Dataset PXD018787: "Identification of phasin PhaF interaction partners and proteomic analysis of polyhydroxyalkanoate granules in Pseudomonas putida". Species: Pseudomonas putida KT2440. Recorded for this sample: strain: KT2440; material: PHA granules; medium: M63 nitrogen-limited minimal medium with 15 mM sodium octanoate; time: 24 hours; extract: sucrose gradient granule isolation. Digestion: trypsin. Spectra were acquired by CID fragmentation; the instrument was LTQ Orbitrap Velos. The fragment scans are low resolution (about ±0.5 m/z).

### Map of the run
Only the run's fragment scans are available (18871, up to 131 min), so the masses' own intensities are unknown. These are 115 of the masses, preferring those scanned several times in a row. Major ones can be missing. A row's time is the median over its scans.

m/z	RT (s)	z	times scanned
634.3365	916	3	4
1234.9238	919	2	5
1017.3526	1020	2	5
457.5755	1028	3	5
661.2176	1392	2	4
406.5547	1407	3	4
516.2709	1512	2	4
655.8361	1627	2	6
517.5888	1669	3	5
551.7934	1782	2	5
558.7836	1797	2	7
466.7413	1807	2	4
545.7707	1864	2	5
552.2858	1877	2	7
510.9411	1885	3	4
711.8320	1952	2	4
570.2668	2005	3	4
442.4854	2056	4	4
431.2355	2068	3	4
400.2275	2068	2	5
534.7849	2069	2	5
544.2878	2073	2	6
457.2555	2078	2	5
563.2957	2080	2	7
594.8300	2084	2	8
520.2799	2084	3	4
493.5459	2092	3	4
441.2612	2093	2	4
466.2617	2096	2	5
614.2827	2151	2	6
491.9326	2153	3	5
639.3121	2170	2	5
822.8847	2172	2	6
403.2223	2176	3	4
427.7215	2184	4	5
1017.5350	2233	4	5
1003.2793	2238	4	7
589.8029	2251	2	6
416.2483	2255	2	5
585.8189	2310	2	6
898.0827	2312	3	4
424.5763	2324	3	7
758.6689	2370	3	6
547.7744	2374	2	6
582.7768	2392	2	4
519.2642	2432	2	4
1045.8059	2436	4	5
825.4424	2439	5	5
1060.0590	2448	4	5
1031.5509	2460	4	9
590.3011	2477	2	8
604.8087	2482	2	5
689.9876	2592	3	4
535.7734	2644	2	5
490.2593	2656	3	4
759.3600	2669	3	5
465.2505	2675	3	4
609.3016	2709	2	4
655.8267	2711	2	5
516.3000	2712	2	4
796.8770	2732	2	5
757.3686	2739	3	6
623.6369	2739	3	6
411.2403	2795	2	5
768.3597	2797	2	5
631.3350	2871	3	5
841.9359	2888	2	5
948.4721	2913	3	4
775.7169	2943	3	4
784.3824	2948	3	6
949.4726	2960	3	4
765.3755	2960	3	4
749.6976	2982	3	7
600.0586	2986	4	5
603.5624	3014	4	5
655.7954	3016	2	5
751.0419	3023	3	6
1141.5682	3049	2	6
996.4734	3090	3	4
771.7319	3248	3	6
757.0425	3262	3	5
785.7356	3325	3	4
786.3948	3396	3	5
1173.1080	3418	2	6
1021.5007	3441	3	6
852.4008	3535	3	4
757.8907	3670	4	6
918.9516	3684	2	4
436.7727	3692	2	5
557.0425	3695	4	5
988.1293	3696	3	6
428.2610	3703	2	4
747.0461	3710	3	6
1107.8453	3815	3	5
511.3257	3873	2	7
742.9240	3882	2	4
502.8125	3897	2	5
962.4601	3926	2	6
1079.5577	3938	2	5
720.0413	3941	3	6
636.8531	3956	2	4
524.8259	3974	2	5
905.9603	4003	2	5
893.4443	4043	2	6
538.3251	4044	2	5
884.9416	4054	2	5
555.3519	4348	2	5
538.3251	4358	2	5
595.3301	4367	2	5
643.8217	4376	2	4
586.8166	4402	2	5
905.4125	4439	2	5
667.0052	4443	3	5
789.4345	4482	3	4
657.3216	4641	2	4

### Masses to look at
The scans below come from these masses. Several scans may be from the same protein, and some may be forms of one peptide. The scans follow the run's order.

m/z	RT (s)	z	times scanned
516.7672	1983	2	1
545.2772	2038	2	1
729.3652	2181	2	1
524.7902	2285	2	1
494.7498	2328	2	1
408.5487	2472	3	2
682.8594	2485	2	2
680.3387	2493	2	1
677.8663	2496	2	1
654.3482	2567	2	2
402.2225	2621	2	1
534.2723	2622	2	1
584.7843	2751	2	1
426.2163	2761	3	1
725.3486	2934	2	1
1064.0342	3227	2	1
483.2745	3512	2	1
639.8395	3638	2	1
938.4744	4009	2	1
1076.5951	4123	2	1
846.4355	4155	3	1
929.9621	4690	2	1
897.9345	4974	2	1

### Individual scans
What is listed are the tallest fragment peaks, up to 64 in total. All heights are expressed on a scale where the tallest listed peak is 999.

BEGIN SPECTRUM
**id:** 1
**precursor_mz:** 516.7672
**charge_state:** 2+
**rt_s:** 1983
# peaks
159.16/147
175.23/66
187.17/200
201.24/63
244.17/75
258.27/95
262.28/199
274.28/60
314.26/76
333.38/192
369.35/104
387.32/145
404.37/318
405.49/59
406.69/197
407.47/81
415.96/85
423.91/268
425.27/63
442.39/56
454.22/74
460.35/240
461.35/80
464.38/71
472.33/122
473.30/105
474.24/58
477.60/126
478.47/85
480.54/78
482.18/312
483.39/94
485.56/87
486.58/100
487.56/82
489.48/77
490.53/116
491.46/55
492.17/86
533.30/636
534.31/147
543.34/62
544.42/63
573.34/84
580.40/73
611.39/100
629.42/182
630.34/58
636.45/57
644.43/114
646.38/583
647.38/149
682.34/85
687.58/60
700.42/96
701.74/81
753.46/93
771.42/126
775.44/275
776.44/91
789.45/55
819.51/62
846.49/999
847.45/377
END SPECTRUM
Leading candidate: SVAELEAASR (confidence 0.99)
Marked peaks: a2 at 159.16; y1 at 175.23; b2 at 187.17; y2-H2O at 244.17; b3 at 258.27; y2 at 262.28; y3 at 333.38; b4 at 387.32; y4 at 404.37; y4+i at 405.49; y8(2+) at 423.91; a5 at 472.33; y5 at 533.30; y5+i at 534.31; b6-H2O at 611.39; b6 at 629.42; b6+i at 630.34; y6 at 646.38; y6+i at 647.38; b7-H2O at 682.34; b7 at 700.42; b8-H2O at 753.46; b8 at 771.42; y7 at 775.44; y7+i at 776.44; y8 at 846.49; y8+i at 847.45

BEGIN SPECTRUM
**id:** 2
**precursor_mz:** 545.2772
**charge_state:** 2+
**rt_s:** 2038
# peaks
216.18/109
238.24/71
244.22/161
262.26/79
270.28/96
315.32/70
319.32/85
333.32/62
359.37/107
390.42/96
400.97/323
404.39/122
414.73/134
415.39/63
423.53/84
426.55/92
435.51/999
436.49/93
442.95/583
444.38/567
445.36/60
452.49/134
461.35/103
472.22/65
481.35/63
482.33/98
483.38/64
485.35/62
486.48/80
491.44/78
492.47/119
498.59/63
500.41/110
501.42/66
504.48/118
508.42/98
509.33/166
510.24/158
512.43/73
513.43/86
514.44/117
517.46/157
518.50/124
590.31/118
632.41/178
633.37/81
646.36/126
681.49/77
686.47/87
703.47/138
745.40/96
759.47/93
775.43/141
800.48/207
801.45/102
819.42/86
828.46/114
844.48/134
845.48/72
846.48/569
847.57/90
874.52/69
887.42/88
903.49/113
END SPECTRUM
Against scan 1, this peptide measures about 57.02 Da heavier. Recurring here: that scan's y2, y3, y4, y6, y7 and y8. Moved by the same mass: scan 1's b2 to 244.22, b4 to 444.38, b6 to 686.47, b8 to 828.46.
Leading candidate: [Carbamidomethyl]-SVAELEAASR (confidence 0.70); anything else (confidence 0.30)
Marked peaks: a2 at 216.18; b2 at 244.22; y2 at 262.26; y3 at 333.32; y4 at 404.39; b4 at 444.38; b4+i at 445.36; y6 at 646.36; b6 at 686.47; y7 at 775.43; a8 at 800.48; b8 at 828.46; y8 at 846.48; y8+i at 847.57

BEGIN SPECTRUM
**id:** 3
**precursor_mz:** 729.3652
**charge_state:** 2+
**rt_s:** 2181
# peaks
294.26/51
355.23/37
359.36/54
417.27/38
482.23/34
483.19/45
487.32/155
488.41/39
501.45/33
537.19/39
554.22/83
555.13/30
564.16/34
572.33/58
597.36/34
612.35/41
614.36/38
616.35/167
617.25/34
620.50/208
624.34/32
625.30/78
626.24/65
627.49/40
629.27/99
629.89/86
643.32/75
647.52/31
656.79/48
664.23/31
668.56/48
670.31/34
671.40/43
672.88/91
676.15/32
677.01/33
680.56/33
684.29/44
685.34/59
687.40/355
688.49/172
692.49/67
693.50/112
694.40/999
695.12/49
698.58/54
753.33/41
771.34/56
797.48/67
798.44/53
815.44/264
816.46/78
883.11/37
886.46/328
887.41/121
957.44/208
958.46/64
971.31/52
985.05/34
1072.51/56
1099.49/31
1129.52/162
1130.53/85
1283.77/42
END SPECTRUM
Leading candidate: LSQGDAAQAEQLAR (confidence 0.99)
Marked peaks: y3 at 359.36; b5-H2O at 483.19; y4 at 487.32; y4+i at 488.41; b6-H2O at 554.22; b6-H2O+i at 555.13; b6 at 572.33; y5 at 616.35; y5+i at 617.25; y12-H2O(2+) at 620.50; b7-H2O at 625.30; y12(2+) at 629.27; b7 at 643.32; y6-NH3 at 670.31; y13(2+) at 672.88; y6 at 687.40; y6+i at 688.49; b8-H2O at 753.33; b8 at 771.34; y7-H2O at 797.48; y7 at 815.44; y7+i at 816.46; y8 at 886.46; y8+i at 887.41; y9 at 957.44; y9+i at 958.46; b10 at 971.31; y10 at 1072.51; b11 at 1099.49; y11 at 1129.52; y11+i at 1130.53; b13 at 1283.77

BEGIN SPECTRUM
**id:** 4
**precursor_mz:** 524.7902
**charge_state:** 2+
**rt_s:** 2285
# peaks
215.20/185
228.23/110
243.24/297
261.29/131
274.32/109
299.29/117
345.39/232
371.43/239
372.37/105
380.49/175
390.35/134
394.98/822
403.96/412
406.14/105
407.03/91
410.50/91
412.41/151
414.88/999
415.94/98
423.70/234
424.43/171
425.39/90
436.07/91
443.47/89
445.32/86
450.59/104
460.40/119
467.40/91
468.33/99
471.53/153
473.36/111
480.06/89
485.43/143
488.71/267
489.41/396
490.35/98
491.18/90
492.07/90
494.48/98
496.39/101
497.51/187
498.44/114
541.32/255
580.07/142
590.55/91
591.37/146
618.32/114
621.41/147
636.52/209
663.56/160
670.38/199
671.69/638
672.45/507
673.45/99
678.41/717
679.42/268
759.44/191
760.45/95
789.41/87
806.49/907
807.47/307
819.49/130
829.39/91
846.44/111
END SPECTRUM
Leading candidate: LEQGLYAVR (confidence 0.98)
Marked peaks: a2 at 215.20; b2 at 243.24; y2 at 274.32; y3 at 345.39; y7(2+) at 403.96; y8(2+) at 468.33; b5 at 541.32; y5 at 621.41; y6 at 678.41; y6+i at 679.42; y7 at 806.49; y7+i at 807.47

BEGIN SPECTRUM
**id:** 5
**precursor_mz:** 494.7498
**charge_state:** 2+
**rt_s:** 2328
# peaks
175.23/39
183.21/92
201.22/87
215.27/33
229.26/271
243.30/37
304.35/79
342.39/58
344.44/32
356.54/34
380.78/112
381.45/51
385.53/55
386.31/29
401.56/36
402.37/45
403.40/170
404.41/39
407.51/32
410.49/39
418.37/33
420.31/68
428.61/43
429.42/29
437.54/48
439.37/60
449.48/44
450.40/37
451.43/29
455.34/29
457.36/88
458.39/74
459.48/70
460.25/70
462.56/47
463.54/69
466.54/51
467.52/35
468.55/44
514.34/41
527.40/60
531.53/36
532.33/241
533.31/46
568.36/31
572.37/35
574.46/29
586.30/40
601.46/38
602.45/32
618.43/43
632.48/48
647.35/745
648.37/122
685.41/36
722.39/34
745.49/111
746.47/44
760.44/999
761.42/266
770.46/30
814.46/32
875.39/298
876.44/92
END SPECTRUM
Leading candidate: IDIDEVER (confidence 0.99)
Marked peaks: y1 at 175.23; a2 at 201.22; b2 at 229.26; y2 at 304.35; b3 at 342.39; y6(2+) at 380.78; y3 at 403.40; y3+i at 404.41; b4-H2O at 439.37; b4 at 457.36; y4-H2O at 514.34; y4 at 532.33; y4+i at 533.31; b5-H2O at 568.36; b5 at 586.30; y5 at 647.35; y5+i at 648.37; b6 at 685.41; y6 at 760.44; y6+i at 761.42; b7 at 814.46; y7 at 875.39; y7+i at 876.44

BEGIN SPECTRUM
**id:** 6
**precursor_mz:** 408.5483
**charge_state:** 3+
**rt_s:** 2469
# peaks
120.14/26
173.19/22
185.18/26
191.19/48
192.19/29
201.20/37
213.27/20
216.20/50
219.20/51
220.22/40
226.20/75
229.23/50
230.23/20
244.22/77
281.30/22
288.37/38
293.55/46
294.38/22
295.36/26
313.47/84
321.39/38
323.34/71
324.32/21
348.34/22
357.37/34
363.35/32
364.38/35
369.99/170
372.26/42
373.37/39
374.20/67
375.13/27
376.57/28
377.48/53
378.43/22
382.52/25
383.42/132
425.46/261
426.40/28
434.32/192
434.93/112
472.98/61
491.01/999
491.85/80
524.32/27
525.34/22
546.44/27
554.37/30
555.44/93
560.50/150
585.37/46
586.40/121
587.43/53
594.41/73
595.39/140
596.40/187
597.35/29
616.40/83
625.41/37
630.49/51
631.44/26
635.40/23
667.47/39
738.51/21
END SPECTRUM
Leading candidate: NELELAEHLR (confidence 0.98)
Marked peaks: b2 at 244.22; y5(2+) at 313.47; y6(2+) at 369.99; y3 or y7-H2O(2+) at 425.46; y7(2+) at 434.32; y8(2+) at 491.01; y4 at 554.37; y9(2+) at 555.44; y5 at 625.41; y6 at 738.51

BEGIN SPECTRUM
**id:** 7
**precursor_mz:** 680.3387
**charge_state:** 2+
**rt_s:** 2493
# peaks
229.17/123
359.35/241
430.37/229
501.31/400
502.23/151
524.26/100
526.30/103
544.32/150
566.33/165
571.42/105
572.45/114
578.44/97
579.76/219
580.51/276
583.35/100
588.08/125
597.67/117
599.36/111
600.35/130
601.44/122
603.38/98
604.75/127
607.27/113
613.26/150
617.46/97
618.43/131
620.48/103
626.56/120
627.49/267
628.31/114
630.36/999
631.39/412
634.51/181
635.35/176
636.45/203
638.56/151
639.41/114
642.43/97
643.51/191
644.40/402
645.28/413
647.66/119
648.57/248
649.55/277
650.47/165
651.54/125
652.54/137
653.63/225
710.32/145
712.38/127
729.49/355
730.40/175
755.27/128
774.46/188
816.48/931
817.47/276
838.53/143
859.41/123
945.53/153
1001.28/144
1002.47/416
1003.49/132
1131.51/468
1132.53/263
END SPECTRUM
Leading candidate: VEEGESVEAALAR (confidence 0.99)
Marked peaks: b2 at 229.17; y3 at 359.35; y4 at 430.37; y5 at 501.31; y5+i at 502.23; b5-H2O at 526.30; b5 at 544.32; y11(2+) at 566.33; b6-H2O at 613.26; y6 at 630.36; b7-H2O at 712.38; y7 at 729.49; y8 at 816.48; y8+i at 817.47; b8 at 859.41; y9 at 945.53; y10 at 1002.47; y10+i at 1003.49; y11 at 1131.51; y11+i at 1132.53

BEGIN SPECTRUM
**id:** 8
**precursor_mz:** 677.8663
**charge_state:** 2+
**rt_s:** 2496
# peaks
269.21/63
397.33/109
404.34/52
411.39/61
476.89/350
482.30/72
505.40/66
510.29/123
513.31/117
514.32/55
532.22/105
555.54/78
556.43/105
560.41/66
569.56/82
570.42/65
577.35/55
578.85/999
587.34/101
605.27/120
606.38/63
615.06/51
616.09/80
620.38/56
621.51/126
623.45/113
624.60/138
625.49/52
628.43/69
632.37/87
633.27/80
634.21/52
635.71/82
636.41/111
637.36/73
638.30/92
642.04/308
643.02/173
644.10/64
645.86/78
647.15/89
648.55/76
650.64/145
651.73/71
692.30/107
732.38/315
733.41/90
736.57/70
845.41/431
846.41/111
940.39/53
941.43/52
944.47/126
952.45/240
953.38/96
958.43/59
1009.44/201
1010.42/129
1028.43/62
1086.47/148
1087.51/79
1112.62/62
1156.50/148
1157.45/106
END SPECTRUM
Leading candidate: LPAEVIAEQASAR (confidence 0.99)
Marked peaks: y4 at 404.34; a5 at 482.30; b5 at 510.29; y5 at 532.22; b6-H2O at 605.27; y12(2+) at 621.51; b6 at 623.45; y7 at 732.38; y7+i at 733.41; y8 at 845.41; y8+i at 846.41; y9 at 944.47

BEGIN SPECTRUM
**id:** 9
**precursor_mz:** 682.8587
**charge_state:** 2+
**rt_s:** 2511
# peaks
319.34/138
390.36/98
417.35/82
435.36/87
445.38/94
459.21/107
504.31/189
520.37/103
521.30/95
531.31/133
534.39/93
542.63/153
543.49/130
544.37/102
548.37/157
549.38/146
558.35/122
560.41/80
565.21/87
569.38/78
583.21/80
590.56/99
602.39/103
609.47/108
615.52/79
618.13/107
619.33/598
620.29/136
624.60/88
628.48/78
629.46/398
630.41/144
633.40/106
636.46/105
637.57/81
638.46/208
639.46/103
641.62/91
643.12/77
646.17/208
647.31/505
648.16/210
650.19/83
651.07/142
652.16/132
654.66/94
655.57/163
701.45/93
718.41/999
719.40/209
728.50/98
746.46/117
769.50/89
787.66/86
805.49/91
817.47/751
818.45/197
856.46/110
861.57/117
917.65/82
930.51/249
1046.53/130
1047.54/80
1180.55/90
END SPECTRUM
Leading candidate: unassigned

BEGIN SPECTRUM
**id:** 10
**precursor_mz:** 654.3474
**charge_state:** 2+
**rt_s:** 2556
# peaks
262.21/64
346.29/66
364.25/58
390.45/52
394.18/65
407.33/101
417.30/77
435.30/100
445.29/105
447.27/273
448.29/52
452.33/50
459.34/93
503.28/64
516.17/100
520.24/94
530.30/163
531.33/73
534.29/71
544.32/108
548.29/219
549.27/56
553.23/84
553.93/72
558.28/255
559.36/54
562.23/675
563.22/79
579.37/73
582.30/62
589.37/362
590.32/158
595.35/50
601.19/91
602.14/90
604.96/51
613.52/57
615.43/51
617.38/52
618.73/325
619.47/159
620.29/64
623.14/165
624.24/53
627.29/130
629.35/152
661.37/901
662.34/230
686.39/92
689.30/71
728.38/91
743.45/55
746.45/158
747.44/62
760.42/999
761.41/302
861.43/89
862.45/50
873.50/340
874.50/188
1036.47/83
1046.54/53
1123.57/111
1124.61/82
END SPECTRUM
Leading candidate: LASYLVVDNASR (confidence 0.99)
Marked peaks: y2 at 262.21; a4 at 407.33; b4-H2O at 417.30; b4 at 435.30; y4 at 447.27; y4+i at 448.29; a5 at 520.24; b5-H2O at 530.30; y5-H2O at 544.32; b5 at 548.29; b5+i at 549.27; y5 at 562.23; y5+i at 563.22; b6-H2O at 629.35; y6 at 661.37; y6+i at 662.34; b7-H2O at 728.38; y7-NH3 at 743.45; b7 at 746.45; b7+i at 747.44; y7 at 760.42; y7+i at 761.41; b8 at 861.43; b8+i at 862.45; y8 at 873.50; y8+i at 874.50; y9 at 1036.47; b10 at 1046.54; y10 at 1123.57; y10+i at 1124.61

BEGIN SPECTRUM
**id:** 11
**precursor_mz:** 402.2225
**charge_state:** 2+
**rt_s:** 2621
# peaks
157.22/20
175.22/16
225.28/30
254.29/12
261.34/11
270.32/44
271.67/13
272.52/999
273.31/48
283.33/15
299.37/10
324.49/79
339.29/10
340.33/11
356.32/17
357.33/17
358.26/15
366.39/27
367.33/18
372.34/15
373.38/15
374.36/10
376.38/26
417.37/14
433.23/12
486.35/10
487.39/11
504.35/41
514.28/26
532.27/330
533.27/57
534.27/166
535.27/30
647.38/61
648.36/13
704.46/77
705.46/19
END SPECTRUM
Leading candidate: VGLFDPR (confidence 0.99)
Marked peaks: b3 at 270.32; y2 at 272.52; y5(2+) at 324.49; a5 at 504.35; b5-H2O at 514.28; b5 at 532.27; b5+i at 533.27; y4 at 534.27; y4+i at 535.27; y5 at 647.38; y5+i at 648.36; y6 at 704.46; y6+i at 705.46

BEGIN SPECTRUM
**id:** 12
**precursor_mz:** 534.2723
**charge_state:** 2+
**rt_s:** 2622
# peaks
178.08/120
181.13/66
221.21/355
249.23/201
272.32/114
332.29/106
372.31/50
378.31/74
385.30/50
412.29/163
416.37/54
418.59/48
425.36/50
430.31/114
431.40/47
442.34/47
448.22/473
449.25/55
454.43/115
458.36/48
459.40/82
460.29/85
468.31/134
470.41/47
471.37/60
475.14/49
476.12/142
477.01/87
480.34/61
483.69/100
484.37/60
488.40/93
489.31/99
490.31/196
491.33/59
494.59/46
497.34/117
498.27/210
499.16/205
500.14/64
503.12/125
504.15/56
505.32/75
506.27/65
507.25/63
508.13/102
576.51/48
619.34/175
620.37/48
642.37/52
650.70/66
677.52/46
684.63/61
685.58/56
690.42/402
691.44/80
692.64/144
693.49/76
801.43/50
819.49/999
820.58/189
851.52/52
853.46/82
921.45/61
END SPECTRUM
Leading candidate: TFEAEPFVK (confidence 0.95)
Marked peaks: a2 at 221.21; b2 at 249.23; b3 at 378.31; b4 at 449.25; y8(2+) at 483.69; y4 at 490.31; y4+i at 491.33; y5 at 619.34; y5+i at 620.37; y6 at 690.42; y6+i at 691.44; y7-H2O at 801.43; y7 at 819.49; y7+i at 820.58; b8 at 921.45

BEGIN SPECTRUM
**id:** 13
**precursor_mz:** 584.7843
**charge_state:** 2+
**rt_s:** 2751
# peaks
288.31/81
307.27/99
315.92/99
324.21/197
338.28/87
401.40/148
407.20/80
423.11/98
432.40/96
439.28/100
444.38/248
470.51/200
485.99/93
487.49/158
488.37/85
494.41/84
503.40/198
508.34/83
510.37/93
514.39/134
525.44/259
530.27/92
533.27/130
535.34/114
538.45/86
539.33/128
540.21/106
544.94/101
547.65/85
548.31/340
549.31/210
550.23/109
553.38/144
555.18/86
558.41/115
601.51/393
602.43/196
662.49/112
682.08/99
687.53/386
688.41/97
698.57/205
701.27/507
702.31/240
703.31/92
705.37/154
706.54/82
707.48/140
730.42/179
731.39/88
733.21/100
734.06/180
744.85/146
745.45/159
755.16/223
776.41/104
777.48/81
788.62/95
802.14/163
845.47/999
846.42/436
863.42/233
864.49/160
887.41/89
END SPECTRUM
Leading candidate: YC[Carbamidomethyl]DESLLLR (confidence 0.99)
Marked peaks: y2 at 288.31; b2 at 324.21; y3 at 401.40; b3 at 439.28; y4 at 514.39; y5 at 601.51; y5+i at 602.43; y7 at 845.47; y7+i at 846.42; b7-H2O at 863.42; b7-H2O+i at 864.49

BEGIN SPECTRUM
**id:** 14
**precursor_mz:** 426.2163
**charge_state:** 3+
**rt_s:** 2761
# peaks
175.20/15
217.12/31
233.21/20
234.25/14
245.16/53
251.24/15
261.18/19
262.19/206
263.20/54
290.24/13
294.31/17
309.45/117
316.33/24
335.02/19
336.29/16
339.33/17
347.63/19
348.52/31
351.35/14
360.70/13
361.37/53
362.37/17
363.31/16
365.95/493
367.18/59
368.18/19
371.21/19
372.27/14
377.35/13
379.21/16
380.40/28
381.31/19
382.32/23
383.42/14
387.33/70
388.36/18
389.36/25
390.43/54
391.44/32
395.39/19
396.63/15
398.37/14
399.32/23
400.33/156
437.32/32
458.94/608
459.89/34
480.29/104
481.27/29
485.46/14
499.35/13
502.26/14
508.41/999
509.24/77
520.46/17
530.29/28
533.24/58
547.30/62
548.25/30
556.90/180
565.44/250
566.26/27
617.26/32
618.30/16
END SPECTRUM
Leading candidate: FNVADIHGFTR (confidence 0.99)
Marked peaks: b2-NH3 at 245.16; b2 at 262.19; y5(2+) at 309.45; b3 at 361.37; b3+i at 362.37; y6(2+) at 365.95; b7(2+) at 399.32; y8(2+) at 458.94; y4 at 480.29; y4+i at 481.27; y9(2+) at 508.41; b5-NH3 at 530.29; b5 at 547.30; b5+i at 548.25; y10(2+) at 565.44

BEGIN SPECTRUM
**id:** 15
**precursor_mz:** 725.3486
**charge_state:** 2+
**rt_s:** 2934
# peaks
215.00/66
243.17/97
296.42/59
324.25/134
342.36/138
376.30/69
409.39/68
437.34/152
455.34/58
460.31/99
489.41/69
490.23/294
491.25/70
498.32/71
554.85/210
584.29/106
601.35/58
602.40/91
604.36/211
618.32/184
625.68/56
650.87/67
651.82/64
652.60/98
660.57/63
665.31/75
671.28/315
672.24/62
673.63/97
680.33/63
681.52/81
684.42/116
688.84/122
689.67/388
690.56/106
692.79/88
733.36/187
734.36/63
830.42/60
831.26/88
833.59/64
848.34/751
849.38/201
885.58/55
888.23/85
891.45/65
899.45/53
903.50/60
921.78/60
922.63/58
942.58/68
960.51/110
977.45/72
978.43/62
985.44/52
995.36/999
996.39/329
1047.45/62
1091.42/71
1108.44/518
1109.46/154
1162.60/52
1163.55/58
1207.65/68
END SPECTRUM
Leading candidate: ELVLFDDQSNNR (confidence 0.99)
Marked peaks: b2 at 243.17; b3-H2O at 324.25; b3 at 342.36; b4-H2O at 437.34; b4 at 455.34; y4 at 490.23; y4+i at 491.25; y8(2+) at 498.32; y9(2+) at 554.85; b5-H2O at 584.29; y5-NH3 at 601.35; b5 at 602.40; y10(2+) at 604.36; y5 at 618.32; y6 at 733.36; y6+i at 734.36; y7-H2O at 830.42; y7-NH3 at 831.26; y7 at 848.34; y7+i at 849.38; b8-H2O at 942.58; b8 at 960.51; y8-H2O at 977.45; y8 at 995.36; y8+i at 996.39; b9 at 1047.45; y9-NH3 at 1091.42; y9 at 1108.44; y9+i at 1109.46; y10 at 1207.65

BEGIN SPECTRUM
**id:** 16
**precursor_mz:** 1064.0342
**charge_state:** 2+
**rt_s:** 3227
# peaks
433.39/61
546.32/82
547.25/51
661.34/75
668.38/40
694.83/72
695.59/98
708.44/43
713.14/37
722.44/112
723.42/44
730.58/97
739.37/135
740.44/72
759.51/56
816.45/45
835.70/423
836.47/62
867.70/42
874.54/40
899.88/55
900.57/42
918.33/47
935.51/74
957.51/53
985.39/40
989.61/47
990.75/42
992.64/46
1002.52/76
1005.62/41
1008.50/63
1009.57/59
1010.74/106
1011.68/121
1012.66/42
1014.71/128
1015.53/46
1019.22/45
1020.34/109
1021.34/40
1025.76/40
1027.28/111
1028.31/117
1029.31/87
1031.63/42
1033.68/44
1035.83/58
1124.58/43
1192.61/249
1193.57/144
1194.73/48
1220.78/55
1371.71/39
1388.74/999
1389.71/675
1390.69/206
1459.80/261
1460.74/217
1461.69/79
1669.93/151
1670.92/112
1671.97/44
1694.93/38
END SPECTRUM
Leading candidate: NVDEPIAPVFGNNVDIGTGAK (confidence 0.99)
Marked peaks: y5 at 433.39; y6 at 546.32; y7 at 661.34; b6 at 668.38; y14(2+) at 694.83; b7-NH3 at 722.44; b7-NH3+i at 723.42; y15(2+) at 730.58; b7 at 739.37; b7+i at 740.44; y17(2+) at 835.70; y9 at 874.54; b9-NH3 at 918.33; b9 at 935.51; y19(2+) at 957.51; y12 at 1192.61; y12+i at 1193.57; y14-NH3 at 1371.71; y14 at 1388.74; y14+i at 1389.71; y15 at 1459.80; y15+i at 1460.74; y17 at 1669.93; y17+i at 1670.92; b16 at 1694.93

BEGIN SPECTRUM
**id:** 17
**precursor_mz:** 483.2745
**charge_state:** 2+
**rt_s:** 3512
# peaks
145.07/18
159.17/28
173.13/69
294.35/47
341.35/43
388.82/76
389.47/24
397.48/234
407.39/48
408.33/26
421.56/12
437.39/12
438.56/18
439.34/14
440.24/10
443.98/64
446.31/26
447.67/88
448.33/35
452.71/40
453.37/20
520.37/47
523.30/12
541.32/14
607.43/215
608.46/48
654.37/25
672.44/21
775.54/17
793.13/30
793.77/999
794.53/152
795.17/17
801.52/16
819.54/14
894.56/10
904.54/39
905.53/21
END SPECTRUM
Leading candidate: ATWSLLFK (confidence 0.99)
Marked peaks: imm W at 159.17; b2 at 173.13; y2 at 294.35; b3-H2O at 341.35; y6(2+) at 397.48; y3 at 407.39; b4 at 446.31; y7(2+) at 447.67; y4 at 520.37; y5 at 607.43; y5+i at 608.46; b6-H2O at 654.37; b6 at 672.44; y6 at 793.77; b7 at 819.54

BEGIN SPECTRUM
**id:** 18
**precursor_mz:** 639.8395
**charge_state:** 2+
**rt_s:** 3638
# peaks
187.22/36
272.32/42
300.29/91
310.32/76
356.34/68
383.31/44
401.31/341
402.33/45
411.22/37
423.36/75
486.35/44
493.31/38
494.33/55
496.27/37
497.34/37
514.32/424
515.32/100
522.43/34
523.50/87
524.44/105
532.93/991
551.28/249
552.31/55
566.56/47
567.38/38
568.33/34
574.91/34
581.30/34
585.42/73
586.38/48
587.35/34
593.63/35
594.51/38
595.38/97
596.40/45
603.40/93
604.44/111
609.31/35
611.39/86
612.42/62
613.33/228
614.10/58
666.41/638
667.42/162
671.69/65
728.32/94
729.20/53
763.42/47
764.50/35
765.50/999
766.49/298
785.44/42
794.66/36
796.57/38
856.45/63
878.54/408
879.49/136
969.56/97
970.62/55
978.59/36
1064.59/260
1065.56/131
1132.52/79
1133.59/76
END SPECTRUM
Leading candidate: DVWLVDGALYK (confidence 0.99)
Marked peaks: a2 at 187.22; y2 at 310.32; b3 at 401.31; b3+i at 402.33; y3 at 423.36; a4 at 486.35; y4 at 494.33; b4-H2O at 496.27; b4 at 514.32; b4+i at 515.32; y9(2+) at 532.93; y5 at 551.28; y5+i at 552.31; a5 at 585.42; b5-H2O at 595.38; b5-H2O+i at 596.40; b5 at 613.33; y6 at 666.41; y6+i at 667.42; b6 at 728.32; b6+i at 729.20; y7 at 765.50; y7+i at 766.49; b7 at 785.44; b8 at 856.45; y8 at 878.54; y8+i at 879.49; b9 at 969.56; b9+i at 970.62; y9 at 1064.59; y9+i at 1065.56; b10 at 1132.52

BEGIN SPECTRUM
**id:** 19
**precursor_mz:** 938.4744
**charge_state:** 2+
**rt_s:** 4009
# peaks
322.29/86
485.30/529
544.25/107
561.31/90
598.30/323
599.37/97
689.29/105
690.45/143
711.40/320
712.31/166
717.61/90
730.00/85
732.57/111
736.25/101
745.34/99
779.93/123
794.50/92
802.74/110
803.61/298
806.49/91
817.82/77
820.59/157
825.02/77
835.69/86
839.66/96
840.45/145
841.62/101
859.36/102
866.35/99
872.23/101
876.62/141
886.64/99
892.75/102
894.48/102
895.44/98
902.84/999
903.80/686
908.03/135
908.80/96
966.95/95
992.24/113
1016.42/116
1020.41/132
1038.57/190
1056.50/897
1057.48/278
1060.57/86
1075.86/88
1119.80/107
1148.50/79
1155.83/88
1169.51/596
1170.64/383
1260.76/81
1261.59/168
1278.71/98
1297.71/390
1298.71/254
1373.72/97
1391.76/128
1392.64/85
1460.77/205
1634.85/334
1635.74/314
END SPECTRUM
Leading candidate: QISSYQIESELLYFR (confidence 0.99)
Marked peaks: y2 at 322.29; y3 at 485.30; b5-H2O at 561.31; y4 at 598.30; y4+i at 599.37; b6-H2O at 689.29; b6-NH3 at 690.45; y5 at 711.40; y5+i at 712.31; y13(2+) at 817.82; b7 at 820.59; y6 at 840.45; y6+i at 841.62; y8-H2O at 1038.57; y8 at 1056.50; y8+i at 1057.48; b10-NH3 at 1148.50; y9 at 1169.51; y9+i at 1170.64; b11-NH3 at 1261.59; b11 at 1278.71; y10 at 1297.71; y10+i at 1298.71; b12-H2O at 1373.72; b12 at 1391.76; b12+i at 1392.64; y11 at 1460.77; y13 at 1634.85; y13+i at 1635.74

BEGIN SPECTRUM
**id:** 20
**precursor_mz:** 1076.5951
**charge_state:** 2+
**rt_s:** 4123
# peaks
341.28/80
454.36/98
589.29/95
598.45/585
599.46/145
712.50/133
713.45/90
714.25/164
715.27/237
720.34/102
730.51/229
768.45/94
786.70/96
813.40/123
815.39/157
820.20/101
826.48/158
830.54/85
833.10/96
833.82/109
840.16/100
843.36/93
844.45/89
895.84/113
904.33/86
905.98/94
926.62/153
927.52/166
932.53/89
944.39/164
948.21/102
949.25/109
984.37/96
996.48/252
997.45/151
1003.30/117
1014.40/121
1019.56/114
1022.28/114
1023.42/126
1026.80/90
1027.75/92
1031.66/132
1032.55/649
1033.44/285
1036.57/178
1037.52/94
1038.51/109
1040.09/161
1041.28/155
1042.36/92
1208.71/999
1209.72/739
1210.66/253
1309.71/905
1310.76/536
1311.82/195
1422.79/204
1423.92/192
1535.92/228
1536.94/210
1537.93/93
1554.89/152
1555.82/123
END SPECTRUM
Leading candidate: LPDQYLITPDGLEVPQLLK (confidence 0.99)
Marked peaks: b4 at 454.36; a5 at 589.29; y5 at 598.45; y5+i at 599.46; b6 at 730.51; y14(2+) at 768.45; a7 at 815.39; y7 or b7-NH3 at 826.48; b7 at 843.36; b8-H2O at 926.62; b8-NH3 at 927.52; b8 at 944.39; y9 at 996.48; y9+i at 997.45; b9-H2O at 1023.42; y11 at 1208.71; y11+i at 1209.72; y12 at 1309.71; y12+i at 1310.76; y13 at 1422.79; y13+i at 1423.92; y14 at 1535.92; y14+i at 1536.94; b14 at 1554.89; b14+i at 1555.82

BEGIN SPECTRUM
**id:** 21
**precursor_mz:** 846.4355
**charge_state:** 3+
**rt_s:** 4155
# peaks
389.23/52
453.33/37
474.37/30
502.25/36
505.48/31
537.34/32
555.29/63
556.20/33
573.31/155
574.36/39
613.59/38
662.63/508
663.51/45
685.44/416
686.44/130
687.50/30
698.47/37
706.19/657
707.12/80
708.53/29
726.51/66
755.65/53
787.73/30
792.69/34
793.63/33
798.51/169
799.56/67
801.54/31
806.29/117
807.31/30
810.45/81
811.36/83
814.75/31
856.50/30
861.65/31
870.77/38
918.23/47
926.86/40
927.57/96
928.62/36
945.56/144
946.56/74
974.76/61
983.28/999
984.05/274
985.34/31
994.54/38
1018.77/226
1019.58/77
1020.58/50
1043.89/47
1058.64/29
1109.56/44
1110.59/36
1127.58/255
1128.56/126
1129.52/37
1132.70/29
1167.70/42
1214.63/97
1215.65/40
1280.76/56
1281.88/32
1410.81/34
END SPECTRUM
Leading candidate: SWDIAPGEATVSPPAIFLPGQLDR (confidence 0.99)
Marked peaks: b3 at 389.23; b4 at 502.25; b5-H2O at 555.29; b5 at 573.31; b5+i at 574.36; y12(2+) at 662.63; y6 at 685.44; y6+i at 686.44; y13(2+) at 706.19; y14(2+) at 755.65; y7 at 798.51; y7+i at 799.56; y15(2+) at 806.29; b8 at 856.50; y8 at 945.56; y8+i at 946.56; y19(2+) at 983.28; y20(2+) at 1018.77; y9 at 1058.64; b11-H2O at 1109.56; b11-H2O+i at 1110.59; b11 at 1127.58; b11+i at 1128.56; y22(2+) at 1132.70; b12 at 1214.63; b12+i at 1215.65; y13 at 1410.81

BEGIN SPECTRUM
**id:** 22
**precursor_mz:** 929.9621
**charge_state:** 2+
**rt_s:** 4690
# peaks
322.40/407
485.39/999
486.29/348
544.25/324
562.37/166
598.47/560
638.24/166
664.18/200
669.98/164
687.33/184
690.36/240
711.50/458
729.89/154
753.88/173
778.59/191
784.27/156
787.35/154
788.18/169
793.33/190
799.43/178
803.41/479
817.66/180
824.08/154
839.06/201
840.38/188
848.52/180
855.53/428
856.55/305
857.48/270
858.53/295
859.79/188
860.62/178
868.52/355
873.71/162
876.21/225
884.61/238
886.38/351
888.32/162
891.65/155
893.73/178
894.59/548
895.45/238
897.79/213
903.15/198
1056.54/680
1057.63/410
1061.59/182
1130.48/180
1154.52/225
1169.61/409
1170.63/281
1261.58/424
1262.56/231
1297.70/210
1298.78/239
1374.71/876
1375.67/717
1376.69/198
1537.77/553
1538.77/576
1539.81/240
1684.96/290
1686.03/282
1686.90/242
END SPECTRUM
Against scan 19, this peptide measures about 17.02 Da lighter. Recurring here: that scan's y2, y3, y4, y5, y6, y8, y9 and y10. Shifted by that mass: that scan's b7 to 803.41, b11 to 1261.58, b12 to 1374.71.
Leading candidate: [Gln->pyro-Glu]-QISSYQIESELLYFR (confidence 0.99)
Marked peaks: y2 at 322.40; y3 at 485.39; y3+i at 486.29; b5-H2O at 544.25; b5 at 562.37; y4 at 598.47; b6 at 690.36; y5 at 711.50; b7 at 803.41; y6 at 840.38; y8 at 1056.54; y8+i at 1057.63; b10-H2O at 1130.48; y9 at 1169.61; y9+i at 1170.63; b11 at 1261.58; b11+i at 1262.56; y10 at 1297.70; b12 at 1374.71; b12+i at 1375.67; b13 at 1537.77; b13+i at 1538.77; b14 at 1684.96; b14+i at 1686.03

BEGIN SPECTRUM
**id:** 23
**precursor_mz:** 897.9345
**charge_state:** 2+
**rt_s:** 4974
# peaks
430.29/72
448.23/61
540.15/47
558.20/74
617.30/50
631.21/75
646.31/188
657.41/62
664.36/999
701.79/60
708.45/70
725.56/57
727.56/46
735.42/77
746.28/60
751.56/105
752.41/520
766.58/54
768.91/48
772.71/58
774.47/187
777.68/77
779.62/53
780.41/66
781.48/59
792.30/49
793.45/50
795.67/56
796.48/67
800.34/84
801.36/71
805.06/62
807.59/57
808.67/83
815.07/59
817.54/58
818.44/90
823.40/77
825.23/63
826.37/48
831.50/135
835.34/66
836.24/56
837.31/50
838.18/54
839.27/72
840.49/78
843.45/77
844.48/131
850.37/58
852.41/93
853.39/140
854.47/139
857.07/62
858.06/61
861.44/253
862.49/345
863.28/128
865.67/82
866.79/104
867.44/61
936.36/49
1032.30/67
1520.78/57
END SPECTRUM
Leading candidate: none found

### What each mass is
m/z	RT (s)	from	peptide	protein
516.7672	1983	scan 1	SVAELEAASR	Glycosyl transferase (Q88I66)
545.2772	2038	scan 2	[Carbamidomethyl]-SVAELEAASR (uncertain)	Glycosyl transferase (Q88I66), if the peptide is right
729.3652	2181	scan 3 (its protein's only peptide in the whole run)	LSQGDAAQAEQLAR	Uncharacterized protein (Q88DY6) (rests on one peptide)
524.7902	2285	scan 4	LEQGLYAVR	histidine kinase (Q88HA7)
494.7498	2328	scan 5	IDIDEVER	Glycosyltransferase 61 catalytic domain-containing protein (Q88HC0)
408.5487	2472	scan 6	NELELAEHLR	Glycosyltransferase 61 catalytic domain-containing protein (Q88HC0)
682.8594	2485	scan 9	unknown	-
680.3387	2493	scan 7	VEEGESVEAALAR	8-oxo-dGTP diphosphatase (Q88N67)
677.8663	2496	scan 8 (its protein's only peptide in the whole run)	LPAEVIAEQASAR	Heat shock protein (Q88HP1) (rests on one peptide)
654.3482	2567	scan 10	LASYLVVDNASR	Glycosyl transferase (Q88I66)
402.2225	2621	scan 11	VGLFDPR	Glycosyl transferase (Q88I66)
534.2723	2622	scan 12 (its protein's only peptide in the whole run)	TFEAEPFVK	ftsY (rests on one peptide)
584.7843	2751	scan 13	YC[Carbamidomethyl]DESLLLR	histidine kinase (Q88HA7)
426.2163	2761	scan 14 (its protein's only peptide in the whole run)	FNVADIHGFTR	DUF2867 domain-containing protein (Q88DE0) (rests on one peptide)
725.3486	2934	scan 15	ELVLFDDQSNNR	Glycosyltransferase 61 catalytic domain-containing protein (Q88HC0)
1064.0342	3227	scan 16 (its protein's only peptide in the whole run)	NVDEPIAPVFGNNVDIGTGAK	Serine acetyltransferase (Q88I65) (rests on one peptide)
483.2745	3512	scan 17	ATWSLLFK	Glycosyl transferase (Q88I66)
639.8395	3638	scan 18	DVWLVDGALYK	Glycosyltransferase 61 catalytic domain-containing protein (Q88HC0)
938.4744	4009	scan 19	QISSYQIESELLYFR	Glycosyl transferase (Q88I66)
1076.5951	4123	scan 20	LPDQYLITPDGLEVPQLLK	8-oxo-dGTP diphosphatase (Q88N67)
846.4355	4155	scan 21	SWDIAPGEATVSPPAIFLPGQLDR	Glycosyltransferase 61 catalytic domain-containing protein (Q88HC0)
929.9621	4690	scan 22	[Gln->pyro-Glu]-QISSYQIESELLYFR	Glycosyl transferase (Q88I66)
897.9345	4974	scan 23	unknown	-

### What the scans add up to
- Scans 1, 10, 11, 17, 19 and 22: 5 peptides of Glycosyl transferase (PP_3135, Q88I66). These scans cover residues 34-45, 188-194, 233-257 and 302-309 of its 318 residues. Scan 2 may belong here too.
- Scans 4 and 13: 2 peptides of histidine kinase (PP_3453, Q88HA7). These scans cover residues 96-104 and 341-349 of its 433 residues.
- Scans 5, 6, 15, 18 and 21: 5 peptides of Glycosyltransferase 61 catalytic domain-containing protein (PP_3440, Q88HC0). These scans cover residues 47-70, 107-117, 211-222, 262-271 and 358-365 of its 372 residues.
- Scans 7 and 20: 2 peptides of 8-oxo-dGTP diphosphatase (PP_1348, Q88N67). These scans cover residues 40-52 and 128-146 of its 314 residues.